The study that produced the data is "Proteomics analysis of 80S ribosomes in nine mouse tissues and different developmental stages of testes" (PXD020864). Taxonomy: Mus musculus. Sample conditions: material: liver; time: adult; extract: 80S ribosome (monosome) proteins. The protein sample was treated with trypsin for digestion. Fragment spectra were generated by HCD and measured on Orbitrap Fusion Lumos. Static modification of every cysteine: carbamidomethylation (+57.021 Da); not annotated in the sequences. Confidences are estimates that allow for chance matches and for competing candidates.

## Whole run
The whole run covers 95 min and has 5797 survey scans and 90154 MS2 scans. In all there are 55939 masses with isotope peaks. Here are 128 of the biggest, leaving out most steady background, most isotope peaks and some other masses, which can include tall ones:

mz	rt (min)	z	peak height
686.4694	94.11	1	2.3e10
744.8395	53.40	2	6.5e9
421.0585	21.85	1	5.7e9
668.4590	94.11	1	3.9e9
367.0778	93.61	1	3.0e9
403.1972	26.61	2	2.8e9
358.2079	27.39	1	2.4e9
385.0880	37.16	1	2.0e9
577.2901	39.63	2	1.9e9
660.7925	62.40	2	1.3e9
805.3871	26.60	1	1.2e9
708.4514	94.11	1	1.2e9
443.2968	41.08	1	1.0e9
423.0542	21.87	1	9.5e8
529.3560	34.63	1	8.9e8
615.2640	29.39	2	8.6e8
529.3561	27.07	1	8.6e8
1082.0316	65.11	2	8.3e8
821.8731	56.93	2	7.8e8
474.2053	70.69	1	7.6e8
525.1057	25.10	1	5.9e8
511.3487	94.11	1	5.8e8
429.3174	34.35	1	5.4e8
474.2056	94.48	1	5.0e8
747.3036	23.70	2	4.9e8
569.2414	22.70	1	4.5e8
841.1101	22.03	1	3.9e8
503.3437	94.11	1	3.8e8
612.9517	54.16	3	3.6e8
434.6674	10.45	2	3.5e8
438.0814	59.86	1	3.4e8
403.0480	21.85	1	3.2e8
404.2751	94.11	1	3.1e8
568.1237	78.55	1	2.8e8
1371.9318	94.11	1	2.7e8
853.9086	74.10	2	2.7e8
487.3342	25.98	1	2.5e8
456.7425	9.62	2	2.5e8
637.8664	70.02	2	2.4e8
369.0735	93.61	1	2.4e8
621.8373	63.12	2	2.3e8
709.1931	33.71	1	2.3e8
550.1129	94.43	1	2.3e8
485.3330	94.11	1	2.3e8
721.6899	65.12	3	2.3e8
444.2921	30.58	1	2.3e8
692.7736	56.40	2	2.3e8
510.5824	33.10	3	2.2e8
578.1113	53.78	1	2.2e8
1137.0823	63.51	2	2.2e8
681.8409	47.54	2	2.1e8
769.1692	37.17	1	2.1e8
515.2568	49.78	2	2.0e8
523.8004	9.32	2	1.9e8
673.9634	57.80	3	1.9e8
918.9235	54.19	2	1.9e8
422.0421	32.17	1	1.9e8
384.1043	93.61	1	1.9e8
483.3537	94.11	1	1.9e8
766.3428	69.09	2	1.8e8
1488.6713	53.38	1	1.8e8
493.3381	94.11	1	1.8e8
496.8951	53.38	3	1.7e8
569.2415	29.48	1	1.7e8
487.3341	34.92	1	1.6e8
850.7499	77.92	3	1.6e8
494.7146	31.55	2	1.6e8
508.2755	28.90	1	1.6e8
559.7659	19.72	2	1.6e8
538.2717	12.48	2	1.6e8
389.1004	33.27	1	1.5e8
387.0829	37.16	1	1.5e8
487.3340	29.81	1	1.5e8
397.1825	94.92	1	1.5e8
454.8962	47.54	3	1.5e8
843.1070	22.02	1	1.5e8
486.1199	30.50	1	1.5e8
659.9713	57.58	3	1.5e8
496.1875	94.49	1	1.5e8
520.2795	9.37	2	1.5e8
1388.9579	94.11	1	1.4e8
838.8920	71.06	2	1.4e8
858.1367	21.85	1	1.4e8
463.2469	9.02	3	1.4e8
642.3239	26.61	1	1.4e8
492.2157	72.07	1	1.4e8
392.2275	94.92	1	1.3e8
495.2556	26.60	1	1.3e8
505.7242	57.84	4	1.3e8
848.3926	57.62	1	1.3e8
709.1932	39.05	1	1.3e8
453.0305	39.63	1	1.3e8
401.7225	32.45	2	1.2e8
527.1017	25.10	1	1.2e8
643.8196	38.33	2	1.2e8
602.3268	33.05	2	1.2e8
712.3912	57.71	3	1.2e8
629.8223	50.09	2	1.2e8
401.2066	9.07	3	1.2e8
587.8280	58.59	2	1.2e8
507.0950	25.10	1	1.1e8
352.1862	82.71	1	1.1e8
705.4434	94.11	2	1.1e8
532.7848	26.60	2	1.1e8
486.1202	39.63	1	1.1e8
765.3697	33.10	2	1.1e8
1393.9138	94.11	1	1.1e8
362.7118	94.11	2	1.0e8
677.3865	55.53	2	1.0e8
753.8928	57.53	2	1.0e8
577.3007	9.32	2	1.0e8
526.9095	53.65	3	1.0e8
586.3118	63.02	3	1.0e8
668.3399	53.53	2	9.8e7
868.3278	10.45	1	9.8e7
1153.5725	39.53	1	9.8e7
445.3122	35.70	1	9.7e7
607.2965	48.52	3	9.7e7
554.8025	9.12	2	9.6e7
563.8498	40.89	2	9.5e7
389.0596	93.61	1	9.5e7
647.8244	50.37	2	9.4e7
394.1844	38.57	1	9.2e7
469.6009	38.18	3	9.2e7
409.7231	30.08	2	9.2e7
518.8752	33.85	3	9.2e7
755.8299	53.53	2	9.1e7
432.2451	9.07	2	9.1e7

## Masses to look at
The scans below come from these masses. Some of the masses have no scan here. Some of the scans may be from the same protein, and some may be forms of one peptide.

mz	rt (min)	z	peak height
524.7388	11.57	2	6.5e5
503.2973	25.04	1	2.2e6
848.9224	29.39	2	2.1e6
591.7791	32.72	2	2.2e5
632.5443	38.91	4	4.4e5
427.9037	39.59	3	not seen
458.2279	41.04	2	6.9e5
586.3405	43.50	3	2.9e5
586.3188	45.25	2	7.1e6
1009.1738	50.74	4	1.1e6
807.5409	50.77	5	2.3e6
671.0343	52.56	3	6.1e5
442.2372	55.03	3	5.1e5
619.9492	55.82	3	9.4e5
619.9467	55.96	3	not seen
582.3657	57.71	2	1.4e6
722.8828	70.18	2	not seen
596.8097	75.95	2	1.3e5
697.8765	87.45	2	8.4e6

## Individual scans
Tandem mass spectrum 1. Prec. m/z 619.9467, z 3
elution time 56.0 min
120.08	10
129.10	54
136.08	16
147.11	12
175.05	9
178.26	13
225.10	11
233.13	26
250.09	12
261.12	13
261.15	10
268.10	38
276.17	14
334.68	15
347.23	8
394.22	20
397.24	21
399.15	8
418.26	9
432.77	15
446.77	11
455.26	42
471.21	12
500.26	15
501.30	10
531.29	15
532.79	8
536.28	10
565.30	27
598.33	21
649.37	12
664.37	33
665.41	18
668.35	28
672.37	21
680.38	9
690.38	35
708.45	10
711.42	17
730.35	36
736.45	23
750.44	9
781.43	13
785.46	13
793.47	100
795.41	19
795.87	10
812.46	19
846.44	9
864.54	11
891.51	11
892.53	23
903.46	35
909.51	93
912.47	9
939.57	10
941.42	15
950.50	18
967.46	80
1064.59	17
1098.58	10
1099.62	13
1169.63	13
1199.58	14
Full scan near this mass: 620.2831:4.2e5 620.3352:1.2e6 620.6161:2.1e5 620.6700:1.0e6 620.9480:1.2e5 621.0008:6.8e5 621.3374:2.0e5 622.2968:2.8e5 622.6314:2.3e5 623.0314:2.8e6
Peaks accounted for:
268.10 → b2+
730.35 → y12++
668.35 → y5+
136.08 → immonium Y
334.68 → y5++
531.29 → y4+
1199.58 → y10+
781.43 → y6+
250.09 → b2-H2O+
795.87 → y13++
912.47 → y7+
399.15 → b3+
Call: NH(ox)MPYTDAMIHEVQR
Est. probability: 80%
Alternatives: NHM(ox)PYTDAMIHEVQR 20%
Positional isomers that this scan does not fully resolve.
From: Cytochrome P450 2C39 (Cyp2c39, P56656)
Further peaks fit a co-eluting peptide: LNRLPAAGVGDMVM(ox)ATVK (3+, m/z 620.33): y1+ 147.11, y3+ 347.23, y4+ 418.26, y5+ 565.30, y6+ 664.37, b6+ 665.41, b7+ 736.45, b8+ 793.47, y7+ 795.41, b9+ 892.53, y9+ 967.46, b11+ 1064.59

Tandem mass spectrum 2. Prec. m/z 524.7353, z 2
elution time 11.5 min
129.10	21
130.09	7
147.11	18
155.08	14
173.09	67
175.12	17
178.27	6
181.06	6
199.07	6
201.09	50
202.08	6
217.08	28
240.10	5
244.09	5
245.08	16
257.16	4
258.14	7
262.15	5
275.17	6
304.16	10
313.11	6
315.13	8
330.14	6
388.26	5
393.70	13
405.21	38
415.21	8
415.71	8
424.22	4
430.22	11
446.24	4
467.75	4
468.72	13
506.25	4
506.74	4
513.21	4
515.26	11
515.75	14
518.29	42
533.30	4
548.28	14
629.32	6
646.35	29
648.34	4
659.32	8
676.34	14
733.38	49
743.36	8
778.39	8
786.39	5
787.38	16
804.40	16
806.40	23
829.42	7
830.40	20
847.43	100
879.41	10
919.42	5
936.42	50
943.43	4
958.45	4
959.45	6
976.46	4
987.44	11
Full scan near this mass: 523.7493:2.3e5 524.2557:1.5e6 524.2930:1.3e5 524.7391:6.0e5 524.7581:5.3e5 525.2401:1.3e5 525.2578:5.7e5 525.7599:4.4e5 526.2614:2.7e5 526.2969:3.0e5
Peaks accounted for:
217.08 → a2+
129.10 → y1-H2O+
147.11 → y1+
787.38 → y6-NH3+
245.08 → b2+
804.40 → y6+
676.34 → y5+
548.28 → y4+
659.32 → y5-NH3+
258.14 → y2-NH3+
130.09 → y1-NH3+
275.17 → y2+
388.26 → y3+
257.16 → y2-H2O+
Call: DEQQCLQK
Est. probability: 90%
Alternatives: nothing close
From: Delta(14)-sterol reductase TM7SF2 (Tm7sf2, Q71KT5)
Further peaks fit a co-eluting peptide: AENSQLTER (2+, m/z 524.26): y1+ 175.12, b2+ 201.09, y2+ 304.16, b3+ 315.13, y3+ 405.21, y4+ 518.29, y5+ 646.35, y6+ 733.38, y7+ 847.43

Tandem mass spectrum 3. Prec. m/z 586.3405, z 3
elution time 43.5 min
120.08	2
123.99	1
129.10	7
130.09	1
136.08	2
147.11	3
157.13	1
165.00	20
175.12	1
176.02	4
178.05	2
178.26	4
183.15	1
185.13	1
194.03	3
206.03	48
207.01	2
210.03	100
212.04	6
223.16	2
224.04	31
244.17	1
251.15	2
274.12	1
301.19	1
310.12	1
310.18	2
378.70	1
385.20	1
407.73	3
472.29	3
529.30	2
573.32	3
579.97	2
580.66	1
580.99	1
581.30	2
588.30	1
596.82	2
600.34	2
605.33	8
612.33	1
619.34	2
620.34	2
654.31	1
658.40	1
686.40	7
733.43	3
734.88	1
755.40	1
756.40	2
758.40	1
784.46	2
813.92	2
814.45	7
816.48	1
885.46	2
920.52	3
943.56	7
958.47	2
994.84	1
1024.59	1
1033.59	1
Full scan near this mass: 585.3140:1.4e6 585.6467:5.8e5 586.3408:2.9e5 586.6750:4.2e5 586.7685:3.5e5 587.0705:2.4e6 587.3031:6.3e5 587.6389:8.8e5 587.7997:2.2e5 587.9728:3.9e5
Peaks accounted for:
605.33 → y5+
686.40 → b6+
129.10 → y1-H2O+
943.56 → y8+
814.45 → b7+
573.32 → b5+
407.73 → b7++
147.11 → y1+
733.43 → y6+
472.29 → y8++
120.08 → immonium F
136.08 → immonium Y
310.18 → y2+
1024.59 → b9+
580.66 → precursor-NH3+++
658.40 → a6+
130.09 → y1-NH3+
588.30 → y5-NH3+
Call: TFRPAIQPLKPPTYK
Est. probability: 99%
Alternatives: nothing close
From: Small ribosomal subunit protein mS22 (Mrps22, Q9CXW2)

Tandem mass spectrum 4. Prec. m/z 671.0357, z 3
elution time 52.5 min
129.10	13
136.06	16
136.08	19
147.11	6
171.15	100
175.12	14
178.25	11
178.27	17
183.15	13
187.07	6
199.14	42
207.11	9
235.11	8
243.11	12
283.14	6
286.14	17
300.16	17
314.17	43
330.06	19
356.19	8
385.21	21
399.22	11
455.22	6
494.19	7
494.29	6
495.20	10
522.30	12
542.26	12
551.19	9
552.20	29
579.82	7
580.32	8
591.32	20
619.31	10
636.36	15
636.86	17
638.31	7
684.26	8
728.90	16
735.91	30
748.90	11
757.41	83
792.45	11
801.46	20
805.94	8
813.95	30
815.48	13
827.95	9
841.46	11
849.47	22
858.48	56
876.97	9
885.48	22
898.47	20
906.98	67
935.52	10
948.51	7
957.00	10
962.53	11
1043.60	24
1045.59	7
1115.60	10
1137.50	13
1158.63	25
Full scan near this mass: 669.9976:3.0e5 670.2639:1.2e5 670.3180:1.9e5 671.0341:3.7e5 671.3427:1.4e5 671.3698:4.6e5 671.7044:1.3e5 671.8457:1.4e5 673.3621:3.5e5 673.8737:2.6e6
Peaks accounted for:
171.15 → a2+
757.41 → y15++
906.98 → y18++
858.48 → y8+
314.17 → b3+
199.14 → b2+
813.95 → y16++
1158.63 → y11+
1043.60 → y10+
849.47 → y17++
385.21 → b4+
591.32 → y5+
801.46 → y7+
898.47 → y18-NH3++
636.86 → y12++ iso1
286.14 → int(VDA)
300.16 → int(DAL)
728.90 → y14++
636.36 → y12++
175.12 → y1+
243.11 → int(GNA)
522.30 → y10++
748.90 → y15-NH3++
399.22 → int(VDAL)
580.32 → y11++ iso1
356.19 → int(ALGN)
579.82 → y11++
187.07 → int(DA)
Call: VVDALGNAIDGKGPIGSK(carb)TR
Est. probability: 75%
Alternatives: nothing close
From: ATP synthase F(1) complex subunit alpha, mitochondrial (Atp5f1a, Q03265), if the peptide is right

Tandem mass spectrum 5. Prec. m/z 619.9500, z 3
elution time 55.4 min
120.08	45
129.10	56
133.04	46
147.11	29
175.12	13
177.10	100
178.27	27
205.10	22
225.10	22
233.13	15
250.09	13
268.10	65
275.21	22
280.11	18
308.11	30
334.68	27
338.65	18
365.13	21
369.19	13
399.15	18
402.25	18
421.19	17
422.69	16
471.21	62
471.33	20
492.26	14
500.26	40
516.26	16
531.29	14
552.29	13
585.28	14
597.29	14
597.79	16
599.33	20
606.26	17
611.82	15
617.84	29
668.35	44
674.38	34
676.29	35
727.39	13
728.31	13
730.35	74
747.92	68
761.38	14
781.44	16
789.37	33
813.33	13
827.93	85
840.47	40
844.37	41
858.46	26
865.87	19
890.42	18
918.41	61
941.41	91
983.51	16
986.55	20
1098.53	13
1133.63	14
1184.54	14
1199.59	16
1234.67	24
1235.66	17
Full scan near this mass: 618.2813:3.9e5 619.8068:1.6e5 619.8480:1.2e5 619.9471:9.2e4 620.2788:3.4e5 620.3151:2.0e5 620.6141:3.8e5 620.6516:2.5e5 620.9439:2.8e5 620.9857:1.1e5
Peaks accounted for:
730.35 → y12++
668.35 → y5+
334.68 → y5++
402.25 → y3+
399.15 → b3+
983.51 → y8+
1199.59 → y10+
781.44 → y6+
531.29 → y4+
492.26 → y8++
1098.53 → y9+
175.12 → y1+
Call: NHM(ox)PYTDAMIHEVQR
Est. probability: 85%
Alternatives: NH(ox)MPYTDAMIHEVQR 15%
Positional isomers that this scan does not fully resolve.
From: Cytochrome P450 2C39 (Cyp2c39, P56656)
Further peaks fit a co-eluting peptide: GFCFITFKEEEPVKK (3+, m/z 620.32): y1+ 147.11, b2+ 205.10, y2+ 275.21, b3+ 365.13, y4+ 471.33, y7+ 858.46, y8+ 986.55, y10+ 1234.67

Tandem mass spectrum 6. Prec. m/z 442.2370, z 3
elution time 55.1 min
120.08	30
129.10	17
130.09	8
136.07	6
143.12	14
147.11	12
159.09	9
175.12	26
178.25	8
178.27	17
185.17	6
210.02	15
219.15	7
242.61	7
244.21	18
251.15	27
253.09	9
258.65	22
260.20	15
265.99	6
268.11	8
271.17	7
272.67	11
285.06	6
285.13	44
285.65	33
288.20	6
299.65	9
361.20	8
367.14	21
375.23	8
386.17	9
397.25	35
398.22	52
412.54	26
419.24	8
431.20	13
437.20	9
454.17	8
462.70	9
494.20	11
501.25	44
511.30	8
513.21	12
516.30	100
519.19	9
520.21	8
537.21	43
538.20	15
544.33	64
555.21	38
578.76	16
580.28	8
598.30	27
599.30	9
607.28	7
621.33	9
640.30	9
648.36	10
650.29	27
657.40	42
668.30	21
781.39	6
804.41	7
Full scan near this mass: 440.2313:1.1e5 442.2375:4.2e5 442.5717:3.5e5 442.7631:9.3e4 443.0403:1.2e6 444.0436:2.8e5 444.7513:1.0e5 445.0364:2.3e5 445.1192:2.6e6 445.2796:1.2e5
Peaks accounted for:
544.33 → y4+
398.22 → int(LFH)
537.21 → b5-H2O+
657.40 → y5+
555.21 → b5+
397.25 → y3+
120.08 → immonium F
650.29 → b6-H2O+
367.14 → b3+
668.30 → b6+
129.10 → y1-H2O+
260.20 → y2+
147.11 → y1+
272.67 → y4++
640.30 → a6+
511.30 → int(LLFH)
454.17 → b4+
130.09 → y1-NH3+
781.39 → b7+
Call: (carb)-ADHSTLLFHLK
Est. probability: 85%
Alternatives: nothing close
From: Asialoglycoprotein receptor 2 (Asgr2, P24721)

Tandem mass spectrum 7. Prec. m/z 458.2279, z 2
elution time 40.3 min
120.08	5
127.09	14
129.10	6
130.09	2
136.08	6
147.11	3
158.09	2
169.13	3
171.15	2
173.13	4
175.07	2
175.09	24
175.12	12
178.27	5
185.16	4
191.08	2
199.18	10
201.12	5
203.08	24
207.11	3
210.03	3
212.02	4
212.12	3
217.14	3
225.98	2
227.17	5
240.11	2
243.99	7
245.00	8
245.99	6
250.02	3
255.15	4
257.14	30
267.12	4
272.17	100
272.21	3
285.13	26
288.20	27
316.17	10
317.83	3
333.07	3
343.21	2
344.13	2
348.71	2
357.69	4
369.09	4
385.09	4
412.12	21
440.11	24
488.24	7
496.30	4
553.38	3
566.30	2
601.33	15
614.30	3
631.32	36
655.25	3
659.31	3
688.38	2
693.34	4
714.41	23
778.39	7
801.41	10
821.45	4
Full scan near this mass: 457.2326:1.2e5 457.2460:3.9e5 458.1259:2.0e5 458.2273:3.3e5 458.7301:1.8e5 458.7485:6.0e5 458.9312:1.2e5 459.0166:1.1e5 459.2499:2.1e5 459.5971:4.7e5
Peaks accounted for:
631.32 → y5+
257.14 → a2+
288.20 → y2+
285.13 → b2+
175.12 → y1+
316.17 → y5++
778.39 → y6+
120.08 → immonium F
614.30 → y5-NH3+
158.09 → y1-NH3+
344.13 → int(PMD)
Call: HFPMDLR
Est. probability: 90%
Alternatives: nothing close
From: Asialoglycoprotein receptor 2 (Asgr2, P24721)

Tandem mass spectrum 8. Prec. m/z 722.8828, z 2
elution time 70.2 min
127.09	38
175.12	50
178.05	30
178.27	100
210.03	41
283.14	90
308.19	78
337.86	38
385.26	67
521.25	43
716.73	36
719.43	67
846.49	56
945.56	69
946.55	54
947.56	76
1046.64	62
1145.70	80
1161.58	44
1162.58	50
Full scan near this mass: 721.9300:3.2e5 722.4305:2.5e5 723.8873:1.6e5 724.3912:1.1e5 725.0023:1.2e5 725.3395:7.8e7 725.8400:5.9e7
Peaks accounted for: none
Call: unassigned

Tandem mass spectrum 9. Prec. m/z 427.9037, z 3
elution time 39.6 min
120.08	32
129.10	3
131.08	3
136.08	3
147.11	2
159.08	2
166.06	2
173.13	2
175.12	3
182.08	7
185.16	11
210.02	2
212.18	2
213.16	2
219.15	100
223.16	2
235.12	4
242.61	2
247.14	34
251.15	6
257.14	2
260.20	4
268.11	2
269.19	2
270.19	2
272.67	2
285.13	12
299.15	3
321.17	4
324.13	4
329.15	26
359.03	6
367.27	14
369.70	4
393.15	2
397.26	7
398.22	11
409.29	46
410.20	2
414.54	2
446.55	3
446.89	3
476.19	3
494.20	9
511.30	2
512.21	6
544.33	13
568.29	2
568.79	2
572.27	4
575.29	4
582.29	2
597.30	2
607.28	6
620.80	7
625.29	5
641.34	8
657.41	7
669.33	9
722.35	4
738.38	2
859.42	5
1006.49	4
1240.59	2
Against scan 6, the neutral mass is about 43.00 Da lighter. The peaks in common include that scan's y1+, y2+, y3+, y4+, y4++ and y5+. Moved by the same mass: that scan's b3+ to 324.13, b5+ to 512.21, b6+ to 625.29, b7+ to 738.38.
Peaks accounted for:
120.08 → immonium F
544.33 → y4+
398.22 → int(LFH)
494.20 → b5-H2O+
657.41 → y5+
397.26 → y3+
512.21 → b5+
607.28 → b6-H2O+
625.29 → b6+
260.20 → y2+
324.13 → b3+
129.10 → y1-H2O+
147.11 → y1+
159.08 → a2+
738.38 → b7+
511.30 → int(LLFH)
272.67 → y4++
393.15 → b4-H2O+
597.30 → a6+
Call: ADHSTLLFHLK
Est. probability: 99%
Alternatives: nothing close
From: Asialoglycoprotein receptor 2 (Asgr2, P24721)
Further peaks fit a co-eluting peptide: VLSAPPHFHFGQTNR (4+, m/z 427.72): y1+ 175.12, b2+ 213.16, y5+ 575.29, y6+ 722.35, y7+ 859.42, y8+ 1006.49, y10+ 1240.59

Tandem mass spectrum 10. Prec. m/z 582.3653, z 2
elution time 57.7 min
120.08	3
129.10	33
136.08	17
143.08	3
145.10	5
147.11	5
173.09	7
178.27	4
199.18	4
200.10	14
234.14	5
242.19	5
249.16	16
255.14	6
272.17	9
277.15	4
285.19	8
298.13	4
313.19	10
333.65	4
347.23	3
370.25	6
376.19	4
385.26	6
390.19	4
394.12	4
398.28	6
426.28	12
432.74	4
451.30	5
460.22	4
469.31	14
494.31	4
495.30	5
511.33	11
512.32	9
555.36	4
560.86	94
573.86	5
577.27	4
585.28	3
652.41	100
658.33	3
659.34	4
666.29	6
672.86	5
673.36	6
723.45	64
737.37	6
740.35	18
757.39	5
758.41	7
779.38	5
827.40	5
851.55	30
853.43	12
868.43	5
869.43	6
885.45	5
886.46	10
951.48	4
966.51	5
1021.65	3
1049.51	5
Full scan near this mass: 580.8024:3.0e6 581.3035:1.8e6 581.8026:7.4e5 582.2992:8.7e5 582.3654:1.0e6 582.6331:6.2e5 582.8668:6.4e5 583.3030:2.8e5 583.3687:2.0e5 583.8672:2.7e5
Peaks accounted for:
652.41 → y6+
723.45 → y7+
851.55 → y8+
200.10 → b2+
426.28 → y8++
511.33 → y10++
313.19 → b3+
512.32 → b5+
272.17 → y2+
285.19 → a3+
385.26 → y3+
255.14 → y2-NH3+
370.25 → int(GLKA)
573.86 → precursor-NH3++
242.19 → int(LK)
495.30 → b5-NH3+
555.36 → y5+
494.31 → b5-H2O+
1021.65 → y10+
143.08 → b1+
Call: (carb)-VGLKAPGIIPR
Est. probability: 85%
Alternatives: nothing close
From: ATP synthase F(1) complex subunit alpha, mitochondrial (Atp5f1a, Q03265)

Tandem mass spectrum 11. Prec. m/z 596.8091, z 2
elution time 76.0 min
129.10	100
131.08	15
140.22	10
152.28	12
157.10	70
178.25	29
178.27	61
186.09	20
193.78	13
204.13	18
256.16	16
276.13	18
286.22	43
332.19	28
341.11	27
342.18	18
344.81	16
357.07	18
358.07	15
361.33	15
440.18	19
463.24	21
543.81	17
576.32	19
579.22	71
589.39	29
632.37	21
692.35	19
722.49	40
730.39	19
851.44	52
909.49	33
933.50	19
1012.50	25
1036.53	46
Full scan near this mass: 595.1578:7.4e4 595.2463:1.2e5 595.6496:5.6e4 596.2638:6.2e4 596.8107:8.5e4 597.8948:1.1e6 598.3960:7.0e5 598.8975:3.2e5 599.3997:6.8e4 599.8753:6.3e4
Peaks accounted for:
129.10 → a1+
157.10 → b1+
851.44 → y7+
1036.53 → y9+
332.19 → y3+
463.24 → y4+
730.39 → b6+
576.32 → y5+
204.13 → y2+
342.18 → b3+
Call: (carb)-IGQFQLMQGK
Est. probability: 90%
Alternatives: nothing close
From: Isovaleryl-CoA dehydrogenase, mitochondrial (Ivd, Q9JHI5)

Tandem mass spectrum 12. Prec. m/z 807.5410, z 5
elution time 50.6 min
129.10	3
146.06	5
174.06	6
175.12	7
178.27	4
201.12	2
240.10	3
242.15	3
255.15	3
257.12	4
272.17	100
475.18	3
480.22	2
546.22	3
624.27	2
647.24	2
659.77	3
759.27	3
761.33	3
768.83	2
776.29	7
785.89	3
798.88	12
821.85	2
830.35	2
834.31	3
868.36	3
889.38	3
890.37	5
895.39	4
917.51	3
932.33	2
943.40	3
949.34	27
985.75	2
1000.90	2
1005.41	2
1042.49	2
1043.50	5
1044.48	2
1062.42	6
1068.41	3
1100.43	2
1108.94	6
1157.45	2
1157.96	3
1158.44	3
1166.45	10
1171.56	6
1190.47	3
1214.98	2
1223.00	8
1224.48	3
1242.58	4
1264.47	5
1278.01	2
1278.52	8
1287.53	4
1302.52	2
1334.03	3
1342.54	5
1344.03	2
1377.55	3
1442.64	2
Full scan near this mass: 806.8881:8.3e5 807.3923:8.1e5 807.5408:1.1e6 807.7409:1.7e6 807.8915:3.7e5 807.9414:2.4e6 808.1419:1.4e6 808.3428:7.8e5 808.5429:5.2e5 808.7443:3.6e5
Peaks accounted for:
272.17 → y2+
949.34 → b7+
175.12 → y1+
1062.42 → b8+
174.06 → b1+
146.06 → a1+
257.12 → int(QQ)
868.36 → y23+++
546.22 → b4+
834.31 → b6+
659.77 → b10++
475.18 → b7++
255.15 → y2-NH3+
242.15 → int(IQ)
480.22 → int(HVQD)
201.12 → int(LS)
Call: (ac)-MEKDCQDIQQLDSEENDHQLSGDDEHGSHVQDPR
Est. probability: 90%
Alternatives: nothing close
From: Asialoglycoprotein receptor 2 (Asgr2, P24721)

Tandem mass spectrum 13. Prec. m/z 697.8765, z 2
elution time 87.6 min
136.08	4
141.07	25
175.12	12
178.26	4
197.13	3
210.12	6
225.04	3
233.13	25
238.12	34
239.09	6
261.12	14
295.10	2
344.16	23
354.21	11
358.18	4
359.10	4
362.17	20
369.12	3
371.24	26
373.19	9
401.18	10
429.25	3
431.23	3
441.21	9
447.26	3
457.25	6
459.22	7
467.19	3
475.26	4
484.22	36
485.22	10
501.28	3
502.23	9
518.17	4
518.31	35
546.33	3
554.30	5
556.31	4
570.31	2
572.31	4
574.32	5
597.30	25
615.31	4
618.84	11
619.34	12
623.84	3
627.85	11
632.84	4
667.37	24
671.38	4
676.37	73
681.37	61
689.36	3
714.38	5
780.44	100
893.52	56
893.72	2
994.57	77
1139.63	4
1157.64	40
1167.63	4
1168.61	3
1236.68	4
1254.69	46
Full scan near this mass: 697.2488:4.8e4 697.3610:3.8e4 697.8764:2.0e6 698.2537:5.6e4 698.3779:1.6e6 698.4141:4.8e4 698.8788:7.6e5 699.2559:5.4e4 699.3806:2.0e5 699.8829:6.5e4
Peaks accounted for:
780.44 → y6+
994.57 → y8+
681.37 → y5+
893.52 → y7+
1254.69 → y10+
1157.64 → y9+
484.22 → b4-H2O+
518.31 → y4+
238.12 → b2+
371.24 → y3+
597.30 → b5-H2O+
141.07 → b1+
233.13 → int(PY-CO)
344.16 → int(PYT-H2O)
362.17 → int(PYT)
261.12 → int(PY)
175.12 → y1+
619.34 → y10-H2O++ iso1
627.85 → y10++
618.84 → y10-H2O++
354.21 → y3-NH3+
401.18 → b3+
502.23 → b4+
373.19 → a3+
210.12 → a2+
714.38 → b6+
574.32 → int(PYTIV)
475.26 → int(PYTI)
1236.68 → y10-H2O+
1139.63 → y9-H2O+
615.31 → b5+
136.08 → immonium Y
501.28 → y4-NH3+
689.36 → precursor-NH3++
197.13 → int(PV)
Call: (carb)-PPYTIVYFPVR
Est. probability: 55%
Alternatives: nothing close
From: Glutathione S-transferase P 1 (Gstp1, P19157), if the peptide is right

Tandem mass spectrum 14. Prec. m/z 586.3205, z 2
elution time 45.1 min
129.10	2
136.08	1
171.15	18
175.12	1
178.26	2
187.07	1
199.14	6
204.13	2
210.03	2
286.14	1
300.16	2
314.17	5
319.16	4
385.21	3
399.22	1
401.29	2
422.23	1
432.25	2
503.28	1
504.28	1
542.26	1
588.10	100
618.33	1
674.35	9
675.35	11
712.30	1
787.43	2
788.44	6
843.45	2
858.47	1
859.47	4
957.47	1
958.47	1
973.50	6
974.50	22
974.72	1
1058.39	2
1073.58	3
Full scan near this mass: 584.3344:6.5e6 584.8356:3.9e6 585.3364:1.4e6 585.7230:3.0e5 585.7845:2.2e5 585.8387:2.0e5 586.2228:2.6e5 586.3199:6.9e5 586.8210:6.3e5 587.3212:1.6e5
Peaks accounted for:
171.15 → a2+
674.35 → y7+
199.14 → b2+
973.50 → y10+
314.17 → b3+
319.16 → y3+
385.21 → b4+
787.43 → y8+
204.13 → y2+
300.16 → int(DAL)
129.10 → y1-H2O+
432.25 → y4+
286.14 → int(VDA)
858.47 → y9+
399.22 → int(VDAL)
503.28 → y5+
Call: VVDALGNAIDGK
Est. probability: 99%
Alternatives: nothing close
From: ATP synthase F(1) complex subunit alpha, mitochondrial (Atp5f1a, Q03265)

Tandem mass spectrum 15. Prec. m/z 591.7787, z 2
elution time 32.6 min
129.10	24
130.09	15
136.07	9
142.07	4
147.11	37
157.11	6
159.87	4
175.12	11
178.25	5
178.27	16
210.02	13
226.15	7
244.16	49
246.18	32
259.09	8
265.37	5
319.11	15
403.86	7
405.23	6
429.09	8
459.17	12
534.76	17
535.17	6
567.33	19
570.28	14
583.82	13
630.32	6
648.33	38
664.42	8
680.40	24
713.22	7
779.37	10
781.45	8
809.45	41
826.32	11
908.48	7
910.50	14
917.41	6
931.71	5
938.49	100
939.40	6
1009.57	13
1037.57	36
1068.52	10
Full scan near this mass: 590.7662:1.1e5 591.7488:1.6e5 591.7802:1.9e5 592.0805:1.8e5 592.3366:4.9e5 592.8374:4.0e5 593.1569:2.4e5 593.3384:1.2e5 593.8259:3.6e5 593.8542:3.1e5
Peaks accounted for:
244.16 → y2+
147.11 → y1+
129.10 → y1-H2O+
534.76 → y9++
130.09 → y1-NH3+
826.32 → b7+
1068.52 → y9+
664.42 → y6+
908.48 → y8+
713.22 → b6+
226.15 → y2-H2O+
939.40 → b8+
Call: (carb)-ACDEGHIIPK
Est. probability: 90%
Alternatives: nothing close
From: Isovaleryl-CoA dehydrogenase, mitochondrial (Ivd, Q9JHI5)

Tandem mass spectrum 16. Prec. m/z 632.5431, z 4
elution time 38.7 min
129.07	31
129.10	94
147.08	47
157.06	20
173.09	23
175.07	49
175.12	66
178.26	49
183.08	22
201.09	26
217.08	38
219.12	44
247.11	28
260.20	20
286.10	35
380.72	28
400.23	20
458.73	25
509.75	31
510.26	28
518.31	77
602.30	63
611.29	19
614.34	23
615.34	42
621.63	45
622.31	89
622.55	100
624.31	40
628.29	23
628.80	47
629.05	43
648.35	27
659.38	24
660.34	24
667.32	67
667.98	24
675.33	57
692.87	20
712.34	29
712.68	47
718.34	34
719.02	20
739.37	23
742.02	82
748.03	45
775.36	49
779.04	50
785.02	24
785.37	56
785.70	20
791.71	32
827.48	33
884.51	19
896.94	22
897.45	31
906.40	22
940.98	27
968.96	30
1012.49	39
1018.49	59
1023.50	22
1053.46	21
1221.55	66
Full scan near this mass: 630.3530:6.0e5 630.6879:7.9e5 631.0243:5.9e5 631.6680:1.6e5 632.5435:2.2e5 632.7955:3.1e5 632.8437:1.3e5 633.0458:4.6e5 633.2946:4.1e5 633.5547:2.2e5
Peaks accounted for:
742.02 → y20+++
1221.55 → y10+
175.12 → y1+
675.33 → y11++
775.36 → y6+
175.07 → b2+
147.08 → a2+
1012.49 → y18++
286.10 → b3-H2O+
718.34 → y19+++
897.45 → y15++ iso1
968.96 → y17++
660.34 → y5+
785.02 → b22+++
628.29 → precursor-NH3++++
739.37 → y12++
906.40 → y7+
896.94 → y15++
1053.46 → y8+
157.06 → b2-H2O+
611.29 → y10++
Call: SSEAESGSSEVKKPAFMDEEVQR
Est. probability: 99%
Alternatives: nothing close
From: Small ribosomal subunit protein mS22 (Mrps22, Q9CXW2)

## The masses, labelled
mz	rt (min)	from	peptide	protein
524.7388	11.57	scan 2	DEQQCLQK	Tm7sf2
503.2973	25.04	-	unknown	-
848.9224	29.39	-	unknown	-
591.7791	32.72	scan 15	(carb)-ACDEGHIIPK	Ivd
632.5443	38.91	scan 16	SSEAESGSSEVKKPAFMDEEVQR	Mrps22
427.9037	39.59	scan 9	ADHSTLLFHLK	Asgr2
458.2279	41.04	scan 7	HFPMDLR	Asgr2
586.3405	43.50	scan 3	TFRPAIQPLKPPTYK	Mrps22
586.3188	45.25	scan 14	VVDALGNAIDGK	Atp5f1a
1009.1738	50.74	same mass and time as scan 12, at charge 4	(ac)-MEKDCQDIQQLDSEENDHQLSGDDEHGSHVQDPR	Asgr2
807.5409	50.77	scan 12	(ac)-MEKDCQDIQQLDSEENDHQLSGDDEHGSHVQDPR	Asgr2
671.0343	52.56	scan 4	VVDALGNAIDGKGPIGSK(carb)TR (uncertain)	Atp5f1a, if the peptide is right
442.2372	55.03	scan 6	(carb)-ADHSTLLFHLK	Asgr2
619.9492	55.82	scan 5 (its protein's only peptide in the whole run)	NHM(ox)PYTDAMIHEVQR (site uncertain)	Cyp2c39 (rests on one peptide)
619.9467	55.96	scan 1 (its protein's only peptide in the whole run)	NH(ox)MPYTDAMIHEVQR (site uncertain)	Cyp2c39 (rests on one peptide)
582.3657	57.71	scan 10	(carb)-VGLKAPGIIPR	Atp5f1a
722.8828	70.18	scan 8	unknown	-
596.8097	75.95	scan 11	(carb)-IGQFQLMQGK	Ivd
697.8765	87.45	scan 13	(carb)-PPYTIVYFPVR (uncertain)	Gstp1, if the peptide is right

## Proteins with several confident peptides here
- Scans 3 and 16: 2 peptides of Small ribosomal subunit protein mS22 (Mrps22, Q9CXW2). These scans cover residues 54-76 and 89-103 of its 359 residues.
- Scans 6, 7, 9 and 12: 3 peptides of Asialoglycoprotein receptor 2 (Asgr2, P24721). These scans cover residues 1-34 and 136-153 of its 301 residues.
- Scans 10 and 14: 2 peptides of ATP synthase F(1) complex subunit alpha, mitochondrial (Atp5f1a, Q03265). These scans cover residues 150-161 and 172-182 of its 553 residues. Scan 4 may belong here too.
- Scans 11 and 15: 2 peptides of Isovaleryl-CoA dehydrogenase, mitochondrial (Ivd, Q9JHI5). These scans cover residues 317-326 and 347-356 of its 424 residues.